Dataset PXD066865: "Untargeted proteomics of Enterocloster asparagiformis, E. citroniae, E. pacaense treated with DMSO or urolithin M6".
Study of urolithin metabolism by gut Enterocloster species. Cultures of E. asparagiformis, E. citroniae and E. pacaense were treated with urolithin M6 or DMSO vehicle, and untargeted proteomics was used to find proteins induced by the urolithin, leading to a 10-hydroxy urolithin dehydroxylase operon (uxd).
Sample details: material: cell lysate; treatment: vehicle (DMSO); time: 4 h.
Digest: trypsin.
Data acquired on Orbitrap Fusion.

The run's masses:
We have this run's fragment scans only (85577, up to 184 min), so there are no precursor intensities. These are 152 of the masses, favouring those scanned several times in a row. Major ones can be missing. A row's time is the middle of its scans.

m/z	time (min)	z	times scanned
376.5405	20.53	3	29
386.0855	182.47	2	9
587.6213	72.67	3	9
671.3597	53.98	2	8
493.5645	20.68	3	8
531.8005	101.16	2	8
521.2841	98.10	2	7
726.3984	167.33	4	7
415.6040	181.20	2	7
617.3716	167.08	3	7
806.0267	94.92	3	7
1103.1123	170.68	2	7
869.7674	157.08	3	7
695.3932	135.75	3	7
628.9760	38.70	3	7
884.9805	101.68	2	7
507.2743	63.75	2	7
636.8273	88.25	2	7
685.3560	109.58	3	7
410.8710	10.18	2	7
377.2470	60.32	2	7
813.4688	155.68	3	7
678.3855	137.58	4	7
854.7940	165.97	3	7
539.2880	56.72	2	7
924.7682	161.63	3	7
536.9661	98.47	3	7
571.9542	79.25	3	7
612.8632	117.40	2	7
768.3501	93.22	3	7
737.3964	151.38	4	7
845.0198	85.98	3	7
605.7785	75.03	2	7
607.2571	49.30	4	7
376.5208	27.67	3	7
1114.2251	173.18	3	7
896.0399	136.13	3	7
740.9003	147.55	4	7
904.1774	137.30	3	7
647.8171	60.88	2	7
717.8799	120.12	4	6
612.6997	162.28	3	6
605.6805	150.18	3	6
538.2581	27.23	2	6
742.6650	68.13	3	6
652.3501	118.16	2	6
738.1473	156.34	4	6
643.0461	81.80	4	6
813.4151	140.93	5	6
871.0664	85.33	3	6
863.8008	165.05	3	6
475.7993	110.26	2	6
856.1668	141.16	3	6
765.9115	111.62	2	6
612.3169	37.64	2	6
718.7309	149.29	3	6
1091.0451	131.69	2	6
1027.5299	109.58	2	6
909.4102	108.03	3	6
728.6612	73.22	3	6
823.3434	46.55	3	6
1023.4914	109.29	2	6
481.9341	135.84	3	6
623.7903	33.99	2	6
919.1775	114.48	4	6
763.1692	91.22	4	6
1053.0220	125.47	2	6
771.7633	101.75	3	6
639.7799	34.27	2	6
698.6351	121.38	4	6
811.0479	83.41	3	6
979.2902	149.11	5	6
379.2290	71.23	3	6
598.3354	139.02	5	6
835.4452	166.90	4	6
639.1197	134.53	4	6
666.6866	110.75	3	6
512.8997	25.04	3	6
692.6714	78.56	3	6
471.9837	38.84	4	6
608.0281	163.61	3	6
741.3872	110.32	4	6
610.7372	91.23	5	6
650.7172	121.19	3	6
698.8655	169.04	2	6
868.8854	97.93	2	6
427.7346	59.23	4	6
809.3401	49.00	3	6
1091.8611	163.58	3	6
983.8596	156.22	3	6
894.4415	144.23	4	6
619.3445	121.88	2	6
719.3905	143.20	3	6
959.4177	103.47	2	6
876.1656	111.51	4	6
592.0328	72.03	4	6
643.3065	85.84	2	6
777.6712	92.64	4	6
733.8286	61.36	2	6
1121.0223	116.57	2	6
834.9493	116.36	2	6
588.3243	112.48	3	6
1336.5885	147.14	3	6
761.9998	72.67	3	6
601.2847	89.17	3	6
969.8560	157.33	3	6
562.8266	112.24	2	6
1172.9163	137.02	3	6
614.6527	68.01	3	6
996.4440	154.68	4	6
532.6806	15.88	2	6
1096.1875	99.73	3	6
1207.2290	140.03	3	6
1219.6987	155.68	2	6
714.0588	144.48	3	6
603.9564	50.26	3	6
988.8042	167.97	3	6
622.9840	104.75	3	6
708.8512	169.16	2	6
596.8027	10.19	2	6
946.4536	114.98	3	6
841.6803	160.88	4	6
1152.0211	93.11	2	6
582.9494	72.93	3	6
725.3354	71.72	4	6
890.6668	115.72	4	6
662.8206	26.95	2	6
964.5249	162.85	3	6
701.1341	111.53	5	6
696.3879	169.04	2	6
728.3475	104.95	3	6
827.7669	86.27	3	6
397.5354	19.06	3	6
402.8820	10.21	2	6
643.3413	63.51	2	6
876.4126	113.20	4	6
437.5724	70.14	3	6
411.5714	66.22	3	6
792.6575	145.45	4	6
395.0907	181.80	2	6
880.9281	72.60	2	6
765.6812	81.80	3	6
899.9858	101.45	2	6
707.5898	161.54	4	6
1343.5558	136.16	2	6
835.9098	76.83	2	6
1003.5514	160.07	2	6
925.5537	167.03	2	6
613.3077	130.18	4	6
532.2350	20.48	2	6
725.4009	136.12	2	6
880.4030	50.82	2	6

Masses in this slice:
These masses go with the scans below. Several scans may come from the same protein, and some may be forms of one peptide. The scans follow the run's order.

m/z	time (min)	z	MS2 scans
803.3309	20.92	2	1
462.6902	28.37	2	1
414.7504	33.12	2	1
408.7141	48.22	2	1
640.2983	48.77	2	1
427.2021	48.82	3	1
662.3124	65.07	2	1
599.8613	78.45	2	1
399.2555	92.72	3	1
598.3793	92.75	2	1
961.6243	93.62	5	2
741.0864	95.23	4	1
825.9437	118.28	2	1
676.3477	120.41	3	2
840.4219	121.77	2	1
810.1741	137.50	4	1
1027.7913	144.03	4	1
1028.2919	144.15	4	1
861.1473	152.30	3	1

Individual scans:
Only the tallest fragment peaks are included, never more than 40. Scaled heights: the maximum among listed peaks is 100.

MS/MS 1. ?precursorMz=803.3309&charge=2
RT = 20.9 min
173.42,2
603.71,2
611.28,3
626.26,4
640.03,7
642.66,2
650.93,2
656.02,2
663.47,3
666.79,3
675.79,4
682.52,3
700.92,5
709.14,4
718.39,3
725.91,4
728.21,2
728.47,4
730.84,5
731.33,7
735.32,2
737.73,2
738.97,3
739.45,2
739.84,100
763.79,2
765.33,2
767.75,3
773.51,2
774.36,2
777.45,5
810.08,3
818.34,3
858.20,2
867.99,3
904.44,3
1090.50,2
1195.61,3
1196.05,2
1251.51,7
Proposed peptides: none found

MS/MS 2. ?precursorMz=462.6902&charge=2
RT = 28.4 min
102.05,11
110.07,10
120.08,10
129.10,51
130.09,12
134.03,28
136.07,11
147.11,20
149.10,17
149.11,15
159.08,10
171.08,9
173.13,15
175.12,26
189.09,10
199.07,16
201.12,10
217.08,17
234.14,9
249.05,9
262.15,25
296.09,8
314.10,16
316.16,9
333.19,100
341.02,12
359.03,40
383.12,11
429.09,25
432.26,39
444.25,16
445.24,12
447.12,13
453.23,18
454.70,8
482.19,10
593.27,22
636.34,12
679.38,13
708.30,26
Proposed peptides:
- ESDC[+58.0055]VASR - 0.90
From: ATPase, AAA family (CLOSTASPAR_03184, C0D1P5, [Clostridium] asparagiforme)
Fragment ions: a(1) = 102.05 | int. AS = 159.08 | y(1) = 175.12 | a(2) = 189.09 | b(2)-H2O = 199.07 | b(2) = 217.08 | y(2) = 262.15 | b(3)-H2O = 314.10 | y(3)-NH3 = 316.16 | y(3) = 333.19 | y(4) = 432.26 | y(5) = 593.27 | y(6) = 708.30

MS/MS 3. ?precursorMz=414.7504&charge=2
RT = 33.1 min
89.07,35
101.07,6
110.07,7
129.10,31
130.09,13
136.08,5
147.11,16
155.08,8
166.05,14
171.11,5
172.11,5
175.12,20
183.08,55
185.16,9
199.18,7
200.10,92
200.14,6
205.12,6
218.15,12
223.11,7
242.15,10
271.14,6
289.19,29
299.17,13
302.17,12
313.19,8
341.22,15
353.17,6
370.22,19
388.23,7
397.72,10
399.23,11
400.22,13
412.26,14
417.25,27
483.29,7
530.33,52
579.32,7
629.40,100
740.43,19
Proposed peptides:
- AQVIQAAK - 0.99
From: Stage IV sporulation protein A (spoIVA, A0A3E2VFM3, Enterocloster citroniae)
Fragment ions: immonium Q = 101.07 | y(1)-H2O = 129.10 | y(1)-NH3 = 130.09 | y(1) = 147.11 | a(2) = 172.11 | b(2)-NH3 = 183.08 | b(2) = 200.10 | y(2)-H2O = 200.14 | y(2) = 218.15 | int. IQ = 242.15 | int. QAA = 271.14 | y(3) = 289.19 | b(3) = 299.17 | int. IQA = 313.19 | int. QVI = 341.22 | y(4)-H2O = 399.23 | y(4)-NH3 = 400.22 | b(4) = 412.26 | y(4) = 417.25 | y(5) = 530.33 | y(6) = 629.40 | y(7)-NH3 = 740.43

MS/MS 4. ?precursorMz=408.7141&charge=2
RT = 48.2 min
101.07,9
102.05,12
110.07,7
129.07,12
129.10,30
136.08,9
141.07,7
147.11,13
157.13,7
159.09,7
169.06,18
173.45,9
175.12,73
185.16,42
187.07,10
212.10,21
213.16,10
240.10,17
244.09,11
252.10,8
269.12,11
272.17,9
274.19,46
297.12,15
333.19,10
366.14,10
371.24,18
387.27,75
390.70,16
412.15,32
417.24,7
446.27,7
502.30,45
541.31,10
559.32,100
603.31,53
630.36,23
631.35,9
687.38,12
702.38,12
Proposed peptides:
- EGAGDLVR - 0.99
From: HAD hydrolase, family IA, variant 3 (CLOSTASPAR_01002, C0CVJ9, [Clostridium] asparagiforme)
Fragment ions: int. GA-CO = 101.07 | a(1) = 102.05 | int. GA = 129.07 | b(2)-H2O = 169.06 | y(1) = 175.12 | int. LV-CO = 185.16 | b(2) = 187.07 | int. LV = 213.16 | b(3)-H2O = 240.10 | int. AGD = 244.09 | y(2) = 274.19 | b(4)-H2O = 297.12 | y(3) = 387.27 | b(5)-H2O = 412.15 | y(4) = 502.30 | y(5)-H2O = 541.31 | y(5) = 559.32 | y(6) = 630.36 | y(7) = 687.38

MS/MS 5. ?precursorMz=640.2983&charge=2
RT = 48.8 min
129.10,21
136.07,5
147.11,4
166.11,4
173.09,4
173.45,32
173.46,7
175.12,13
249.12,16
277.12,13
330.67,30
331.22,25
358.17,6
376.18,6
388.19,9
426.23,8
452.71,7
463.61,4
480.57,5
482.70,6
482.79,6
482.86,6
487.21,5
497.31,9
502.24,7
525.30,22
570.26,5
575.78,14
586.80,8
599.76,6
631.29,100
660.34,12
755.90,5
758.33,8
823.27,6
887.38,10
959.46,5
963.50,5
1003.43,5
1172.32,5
Proposed peptides:
- EFVEDEAERR - 0.99
From: HAD hydrolase, family IA, variant 3 (CLOSTASPAR_01002, C0CVJ9, [Clostridium] asparagiforme)
Fragment ions: y(1) = 175.12 | a(2) = 249.12 | b(2) = 277.12 | y(5)²⁺ = 330.67 | y(2) = 331.22 | b(3)-H2O = 358.17 | b(3) = 376.18 | y(6)²⁺ = 388.19 | y(7)²⁺ = 452.71 | b(4)-H2O = 487.21 | y(8)²⁺ = 502.24 | y(9)²⁺ = 575.78 | parent-H2O²⁺ = 631.29 | y(5) = 660.34 | y(6)-NH3 = 758.33 | y(7)-NH3 = 887.38

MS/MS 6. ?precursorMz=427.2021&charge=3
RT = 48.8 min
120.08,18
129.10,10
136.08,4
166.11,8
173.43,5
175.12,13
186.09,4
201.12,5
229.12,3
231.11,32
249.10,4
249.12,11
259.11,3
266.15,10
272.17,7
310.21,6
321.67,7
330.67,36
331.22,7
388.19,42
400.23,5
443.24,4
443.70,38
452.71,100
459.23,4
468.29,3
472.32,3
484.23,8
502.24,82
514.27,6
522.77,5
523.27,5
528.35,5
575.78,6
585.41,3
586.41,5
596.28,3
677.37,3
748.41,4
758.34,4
Same neutral mass as scan 5, in a different charge state and at about the same time. The peaks in common include scan 5's y(1), y(2), y(5)²⁺, y(6)²⁺, y(7)²⁺, y(8)²⁺ and y(9)²⁺.
Proposed peptides:
- EFVEDEAERR - 0.99
From: HAD hydrolase, family IA, variant 3 (CLOSTASPAR_01002, C0CVJ9, [Clostridium] asparagiforme)
Fragment ions: immonium F = 120.08 | y(2)²⁺ = 166.11 | y(1) = 175.12 | int. VE-CO = 201.12 | int. VE = 229.12 | a(2) = 249.12 | b(2)-H2O = 259.11 | y(4)²⁺ = 266.15 | y(5)-H2O²⁺ = 321.67 | y(5)²⁺ = 330.67 | y(2) = 331.22 | y(6)²⁺ = 388.19 | y(3)-NH3 = 443.24 | y(7)-H2O²⁺ = 443.70 | y(7)²⁺ = 452.71 | y(8)²⁺ = 502.24 | y(4)-NH3 = 514.27 | y(9)²⁺ = 575.78 | y(6)-NH3 = 758.34

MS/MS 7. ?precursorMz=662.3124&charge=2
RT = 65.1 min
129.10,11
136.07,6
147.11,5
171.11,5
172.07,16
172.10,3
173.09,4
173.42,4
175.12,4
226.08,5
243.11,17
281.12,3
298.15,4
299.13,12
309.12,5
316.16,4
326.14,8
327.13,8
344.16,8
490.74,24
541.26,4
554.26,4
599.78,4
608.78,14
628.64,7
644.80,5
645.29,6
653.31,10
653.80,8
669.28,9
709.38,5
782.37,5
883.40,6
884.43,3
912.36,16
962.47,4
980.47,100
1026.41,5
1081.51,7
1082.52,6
Proposed peptides:
- GNATPTLDEYSR - 0.99
From: ATPase, AAA family (CLOSTASPAR_03184, C0D1P5, [Clostridium] asparagiforme)
Fragment ions: immonium Y = 136.07 | b(2) = 172.07 | int. AT = 173.09 | y(1) = 175.12 | b(3)-NH3 = 226.08 | b(3) = 243.11 | a(4) = 316.16 | b(4)-H2O = 326.14 | b(4)-NH3 = 327.13 | b(4) = 344.16 | y(8)²⁺ = 490.74 | y(9)²⁺ = 541.26 | y(4) = 554.26 | parent-H2O²⁺ = 653.31 | parent-NH3²⁺ = 653.80 | y(5) = 669.28 | y(6) = 782.37 | y(7) = 883.40 | y(8)-H2O = 962.47 | y(8) = 980.47 | y(9) = 1081.51

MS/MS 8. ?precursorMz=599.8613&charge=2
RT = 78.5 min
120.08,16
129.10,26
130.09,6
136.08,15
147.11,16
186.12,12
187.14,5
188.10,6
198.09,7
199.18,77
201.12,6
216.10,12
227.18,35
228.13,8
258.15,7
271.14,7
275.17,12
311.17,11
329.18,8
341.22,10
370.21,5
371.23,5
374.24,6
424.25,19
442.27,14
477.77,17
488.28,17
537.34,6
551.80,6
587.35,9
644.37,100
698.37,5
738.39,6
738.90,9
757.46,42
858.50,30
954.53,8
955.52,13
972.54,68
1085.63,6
Proposed peptides:
- LLNTIGVNVQK - 0.99
From: ATPase, AAA family (CLOSTASPAR_03184, C0D1P5, [Clostridium] asparagiforme)
Fragment ions: y(1)-H2O = 129.10 | y(1)-NH3 = 130.09 | y(1) = 147.11 | int. NT-CO = 188.10 | int. NT-H2O = 198.09 | a(2) = 199.18 | int. NT = 216.10 | b(2) = 227.18 | int. LN = 228.13 | y(2)-NH3 = 258.15 | int. GVN = 271.14 | y(2) = 275.17 | int. LNT-H2O = 311.17 | int. LNT = 329.18 | b(3) = 341.22 | int. GVNV = 370.21 | int. TIGV = 371.23 | y(3) = 374.24 | b(4)-H2O = 424.25 | b(4) = 442.27 | y(9)-H2O²⁺ = 477.77 | y(4) = 488.28 | b(5)-H2O = 537.34 | y(5) = 587.35 | y(6) = 644.37 | y(7) = 757.46 | y(8) = 858.50 | y(9)-H2O = 954.53 | y(9)-NH3 = 955.52 | y(9) = 972.54 | y(10) = 1085.63

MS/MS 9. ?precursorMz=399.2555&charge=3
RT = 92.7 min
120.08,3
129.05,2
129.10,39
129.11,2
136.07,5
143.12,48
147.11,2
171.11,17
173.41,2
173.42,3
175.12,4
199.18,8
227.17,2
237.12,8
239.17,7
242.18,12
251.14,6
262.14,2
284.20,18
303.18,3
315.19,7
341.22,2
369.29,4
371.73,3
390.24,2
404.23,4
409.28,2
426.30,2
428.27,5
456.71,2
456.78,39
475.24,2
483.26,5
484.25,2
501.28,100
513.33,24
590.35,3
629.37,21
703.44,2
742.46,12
Proposed peptides:
- GLLGLLKPTAGR - 0.99
From: Zinc transport system ATP-binding protein (ABID13_001032, A0ABV2FU34, Enterocloster citroniae)
Fragment ions: immonium R = 129.11 | a(2) = 143.12 | b(2) = 171.11 | y(1) = 175.12 | int. LL-CO = 199.18 | int. LL = 227.17 | int. LK = 242.18 | y(5)²⁺ = 251.14 | b(3) = 284.20 | y(3) = 303.18 | y(6)²⁺ = 315.19 | b(4) = 341.22 | y(7)²⁺ = 371.73 | y(4) = 404.23 | y(8)²⁺ = 428.27 | y(9)²⁺ = 456.78 | y(5)-H2O = 483.26 | y(5)-NH3 = 484.25 | y(5) = 501.28 | y(10)²⁺ = 513.33 | y(6) = 629.37 | y(7) = 742.46

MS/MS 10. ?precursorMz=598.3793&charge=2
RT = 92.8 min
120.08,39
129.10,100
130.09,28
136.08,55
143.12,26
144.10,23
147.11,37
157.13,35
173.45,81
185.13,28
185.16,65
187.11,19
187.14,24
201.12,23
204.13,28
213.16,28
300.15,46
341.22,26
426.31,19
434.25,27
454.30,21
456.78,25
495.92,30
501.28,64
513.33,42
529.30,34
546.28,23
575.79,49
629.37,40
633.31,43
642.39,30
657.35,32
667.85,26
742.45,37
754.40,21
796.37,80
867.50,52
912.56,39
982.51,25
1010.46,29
Same neutral mass as scan 9, in a different charge state and at about the same time. The peaks in common include scan 9's b(4), y(5), y(6), y(7), y(9)²⁺ and y(10)²⁺.
Proposed peptides:
- GLLGLLKPTAGR - 0.99
From: Zinc transport system ATP-binding protein (ABID13_001032, A0ABV2FU34, Enterocloster citroniae)
Fragment ions: a(2) = 143.12 | b(4) = 341.22 | a(5) = 426.31 | b(5) = 454.30 | y(9)²⁺ = 456.78 | y(5) = 501.28 | y(10)²⁺ = 513.33 | y(6) = 629.37 | y(7) = 742.45 | y(9) = 912.56

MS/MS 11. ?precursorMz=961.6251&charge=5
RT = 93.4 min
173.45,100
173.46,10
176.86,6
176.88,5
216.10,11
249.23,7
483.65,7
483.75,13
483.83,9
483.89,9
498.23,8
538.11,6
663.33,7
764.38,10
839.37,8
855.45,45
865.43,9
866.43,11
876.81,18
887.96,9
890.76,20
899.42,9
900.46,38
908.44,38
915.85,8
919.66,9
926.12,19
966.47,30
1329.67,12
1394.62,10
Proposed peptides: unassigned

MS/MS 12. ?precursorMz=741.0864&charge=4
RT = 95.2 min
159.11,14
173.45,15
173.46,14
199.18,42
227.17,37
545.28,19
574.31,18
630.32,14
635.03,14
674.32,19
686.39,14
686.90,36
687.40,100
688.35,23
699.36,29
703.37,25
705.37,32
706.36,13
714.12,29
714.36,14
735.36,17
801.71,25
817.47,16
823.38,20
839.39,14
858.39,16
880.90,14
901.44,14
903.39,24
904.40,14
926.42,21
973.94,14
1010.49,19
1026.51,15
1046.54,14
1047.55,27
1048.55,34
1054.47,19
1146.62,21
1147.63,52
Proposed peptides:
- SVTSHFEDIGQDLENHDVTYENGQAR - 0.60
- other - 0.40
From: Glutamine-dependent NAD(+) synthetase domain protein (CLOSTASPAR_02272, C0CZ45, [Clostridium] asparagiforme), if the peptide is right
Fragment ions: a(2) = 159.11 | y(5) = 545.28 | y(6) = 674.32 | y(14)²⁺ = 823.38 | y(15)²⁺ = 880.90 | b(8) = 903.39 | b(19)-NH3²⁺ = 1054.47

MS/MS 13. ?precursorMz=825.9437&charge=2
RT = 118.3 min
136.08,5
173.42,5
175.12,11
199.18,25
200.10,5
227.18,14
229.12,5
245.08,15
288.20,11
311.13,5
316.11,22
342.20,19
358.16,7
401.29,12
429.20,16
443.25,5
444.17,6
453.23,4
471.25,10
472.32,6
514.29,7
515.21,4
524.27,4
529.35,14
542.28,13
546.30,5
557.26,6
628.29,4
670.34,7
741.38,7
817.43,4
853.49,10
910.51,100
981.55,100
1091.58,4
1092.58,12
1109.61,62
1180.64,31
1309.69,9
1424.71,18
Proposed peptides: not identified

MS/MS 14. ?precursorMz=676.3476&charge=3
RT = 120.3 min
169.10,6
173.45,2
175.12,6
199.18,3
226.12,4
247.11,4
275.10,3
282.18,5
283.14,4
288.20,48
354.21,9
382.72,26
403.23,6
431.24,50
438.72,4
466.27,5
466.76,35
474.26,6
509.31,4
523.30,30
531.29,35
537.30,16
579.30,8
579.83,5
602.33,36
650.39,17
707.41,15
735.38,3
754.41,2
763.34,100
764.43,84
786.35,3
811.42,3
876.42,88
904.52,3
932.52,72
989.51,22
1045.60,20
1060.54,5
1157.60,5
Proposed peptides: no peptide assigned

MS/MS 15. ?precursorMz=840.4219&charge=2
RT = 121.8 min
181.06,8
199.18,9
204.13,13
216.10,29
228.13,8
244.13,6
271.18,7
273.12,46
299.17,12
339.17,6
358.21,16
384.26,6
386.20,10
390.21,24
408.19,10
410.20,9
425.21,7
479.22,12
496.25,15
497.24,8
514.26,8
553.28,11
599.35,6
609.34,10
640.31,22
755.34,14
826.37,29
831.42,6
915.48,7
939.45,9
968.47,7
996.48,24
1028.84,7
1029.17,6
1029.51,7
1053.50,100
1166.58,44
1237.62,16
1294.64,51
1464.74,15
Proposed peptides:
- SQGLGALGGIADSYWGK - 0.99
From: Protein-export membrane protein SecG (secG, C0D4Q0, [Clostridium] asparagiforme)
Fragment ions: y(2) = 204.13 | b(2) = 216.10 | int. GLG = 228.13 | b(3) = 273.12 | int. QGL = 299.17 | a(4) = 358.21 | b(4) = 386.20 | y(3) = 390.21 | b(5)-H2O = 425.21 | b(6)-H2O = 496.25 | b(6) = 514.26 | y(4) = 553.28 | b(7)-H2O = 609.34 | y(5) = 640.31 | y(6) = 755.34 | y(7) = 826.37 | parent-H2O²⁺ = 831.42 | y(8) = 939.45 | y(9) = 996.48 | y(10) = 1053.50 | y(11) = 1166.58 | y(12) = 1237.62 | y(13) = 1294.64 | y(15) = 1464.74

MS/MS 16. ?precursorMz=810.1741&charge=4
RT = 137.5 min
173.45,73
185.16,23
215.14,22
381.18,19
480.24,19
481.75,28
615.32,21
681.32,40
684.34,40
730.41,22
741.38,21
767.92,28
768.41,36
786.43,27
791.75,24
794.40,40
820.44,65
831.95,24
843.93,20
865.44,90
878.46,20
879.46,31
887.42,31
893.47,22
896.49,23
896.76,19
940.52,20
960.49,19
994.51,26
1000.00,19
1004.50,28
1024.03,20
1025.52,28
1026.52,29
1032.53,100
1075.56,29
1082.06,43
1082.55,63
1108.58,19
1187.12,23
Proposed peptides:
- AHIETEIAPIVGSEQQAQDLITYIKENAR - 0.90
From: Stage IV sporulation protein A (spoIVA, A0A3E2VFM3, Enterocloster citroniae)
Fragment ions: int. IT = 215.14 | b(9)²⁺ = 481.75 | b(6) = 681.32 | y(6) = 730.41 | y(13)²⁺ = 767.92 | y(13)²⁺ iso1 = 768.41 | y(21)³⁺ = 791.75 | b(7) = 794.40 | y(14)²⁺ = 831.95 | b(16)-NH3²⁺ = 843.93 | b(8) = 865.44 | y(16)²⁺ = 960.49 | y(8) = 994.51 | y(18)-NH3²⁺ = 1024.03 | y(18)²⁺ = 1032.53 | y(19)²⁺ = 1082.06 | y(19)²⁺ iso1 = 1082.55 | y(21)²⁺ = 1187.12

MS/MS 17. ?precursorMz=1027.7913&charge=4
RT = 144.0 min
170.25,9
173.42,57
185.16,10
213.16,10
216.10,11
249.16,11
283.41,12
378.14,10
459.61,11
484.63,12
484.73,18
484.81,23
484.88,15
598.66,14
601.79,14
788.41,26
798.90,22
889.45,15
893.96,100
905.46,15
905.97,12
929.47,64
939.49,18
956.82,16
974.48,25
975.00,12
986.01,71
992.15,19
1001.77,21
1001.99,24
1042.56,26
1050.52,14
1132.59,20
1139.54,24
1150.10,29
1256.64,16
Proposed peptides:
- VLEENGVEENRVIDLVSQLIAPNPTLQTADKNAYTPR as its M+1 isotope - 0.60
- other - 0.40
From: ATPase, AAA family (CLOSTASPAR_03184, C0D1P5, [Clostridium] asparagiforme), if the peptide is right
Fragment ions: a(2) = 185.16 | b(2) = 213.16 | int. SQ = 216.10 | y(14)²⁺ = 788.41 | b(14)²⁺ = 798.90 | y(16)²⁺ = 893.96 | y(17)²⁺ = 929.47 | b(17)-H2O²⁺ = 939.49 | y(18)²⁺ = 986.01 | y(19)²⁺ = 1042.56 | y(21)²⁺ = 1150.10

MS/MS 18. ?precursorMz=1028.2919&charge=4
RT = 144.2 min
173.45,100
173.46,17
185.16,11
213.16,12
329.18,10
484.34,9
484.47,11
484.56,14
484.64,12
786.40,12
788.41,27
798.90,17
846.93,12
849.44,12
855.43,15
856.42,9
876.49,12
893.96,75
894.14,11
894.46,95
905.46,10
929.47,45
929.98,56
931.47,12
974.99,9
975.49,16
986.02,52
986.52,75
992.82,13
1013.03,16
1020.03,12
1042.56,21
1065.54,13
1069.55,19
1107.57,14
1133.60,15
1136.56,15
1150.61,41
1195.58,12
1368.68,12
Proposed peptides:
- VLEENGVEENRVIDLVSQLIAPNPTLQTADKNAYTPR as its M+3 isotope - 0.85
- other - 0.15
From: ATPase, AAA family (CLOSTASPAR_03184, C0D1P5, [Clostridium] asparagiforme)
Fragment ions: a(2) = 185.16 | b(2) = 213.16 | int. SQL = 329.18 | y(14)²⁺ = 788.41 | b(14)²⁺ = 798.90 | b(15)-NH3²⁺ = 846.93 | y(7) = 849.44 | b(15)²⁺ = 855.43 | y(16)²⁺ = 893.96 | y(16)²⁺ iso1 = 894.46 | y(17)²⁺ = 929.47 | y(17)²⁺ iso1 = 929.98 | y(18)²⁺ = 986.02 | y(18)²⁺ iso1 = 986.52 | y(19)²⁺ = 1042.56 | y(10) = 1136.56 | b(12) = 1368.68

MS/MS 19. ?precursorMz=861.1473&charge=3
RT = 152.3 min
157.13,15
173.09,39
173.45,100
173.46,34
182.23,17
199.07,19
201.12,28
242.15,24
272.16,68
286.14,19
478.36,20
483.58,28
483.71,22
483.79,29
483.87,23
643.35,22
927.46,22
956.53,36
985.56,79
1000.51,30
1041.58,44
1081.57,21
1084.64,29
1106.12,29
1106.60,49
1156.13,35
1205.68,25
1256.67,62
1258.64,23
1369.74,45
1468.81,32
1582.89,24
Proposed peptides:
- TAVVEGLAQMIVLGDVPETILEKR - 0.90
From: ATPase, AAA family (CLOSTASPAR_03184, C0D1P5, [Clostridium] asparagiforme)
Fragment ions: b(2) = 173.09 | int. GLA = 242.15 | b(3) = 272.16 | int. VEG = 286.14 | y(17)²⁺ = 956.53 | y(8) = 985.56 | b(10) = 1000.51 | y(19)²⁺ = 1041.58 | y(9) = 1084.64 | y(20)²⁺ = 1106.12 | y(11) = 1256.67 | y(12) = 1369.74

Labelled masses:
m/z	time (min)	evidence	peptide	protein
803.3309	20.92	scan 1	unlabelled	-
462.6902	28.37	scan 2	ESDC[+58.0055]VASR	ATPase, AAA family (C0D1P5)
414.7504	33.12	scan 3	AQVIQAAK	spoIVA
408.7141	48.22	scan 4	EGAGDLVR	HAD hydrolase, family IA, variant 3 (C0CVJ9)
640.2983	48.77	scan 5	EFVEDEAERR	HAD hydrolase, family IA, variant 3 (C0CVJ9)
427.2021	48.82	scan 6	EFVEDEAERR	HAD hydrolase, family IA, variant 3 (C0CVJ9)
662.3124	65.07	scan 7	GNATPTLDEYSR	ATPase, AAA family (C0D1P5)
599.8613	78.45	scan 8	LLNTIGVNVQK	ATPase, AAA family (C0D1P5)
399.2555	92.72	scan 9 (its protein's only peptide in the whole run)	GLLGLLKPTAGR	Zinc transport system ATP-binding protein (A0ABV2FU34) (rests on one peptide)
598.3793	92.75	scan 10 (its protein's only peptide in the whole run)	GLLGLLKPTAGR	Zinc transport system ATP-binding protein (A0ABV2FU34) (rests on one peptide)
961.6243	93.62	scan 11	unlabelled	-
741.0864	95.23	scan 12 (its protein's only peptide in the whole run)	SVTSHFEDIGQDLENHDVTYENGQAR (uncertain)	Glutamine-dependent NAD(+) synthetase domain protein (C0CZ45), if the peptide is right (rests on one peptide)
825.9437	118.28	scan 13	unlabelled	-
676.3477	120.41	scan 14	unlabelled	-
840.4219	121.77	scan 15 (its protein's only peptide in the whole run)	SQGLGALGGIADSYWGK	secG (rests on one peptide)
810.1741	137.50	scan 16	AHIETEIAPIVGSEQQAQDLITYIKENAR	spoIVA
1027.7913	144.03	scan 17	VLEENGVEENRVIDLVSQLIAPNPTLQTADKNAYTPR as its M+1 isotope (uncertain)	ATPase, AAA family (C0D1P5), if the peptide is right
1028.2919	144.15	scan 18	VLEENGVEENRVIDLVSQLIAPNPTLQTADKNAYTPR as its M+3 isotope	ATPase, AAA family (C0D1P5)
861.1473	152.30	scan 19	TAVVEGLAQMIVLGDVPETILEKR	ATPase, AAA family (C0D1P5)

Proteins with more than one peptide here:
- Scans 2, 7, 8, 18 and 19: 5 peptides of ATPase, AAA family (CLOSTASPAR_03184, C0D1P5, [Clostridium] asparagiforme). These scans cover residues 48-84, 116-134, 163-174 and 221-244 of its 449 residues. Scan 17 may belong here too.
- Scans 3 and 16: 2 peptides of Stage IV sporulation protein A (spoIVA, A0A3E2VFM3, Enterocloster citroniae). These scans cover residues 260-267 and 404-432 of its 491 residues.
- Scans 4, 5 and 6: 2 peptides of HAD hydrolase, family IA, variant 3 (CLOSTASPAR_01002, C0CVJ9, [Clostridium] asparagiforme). These scans cover residues 24-33 and 91-98 of its 203 residues.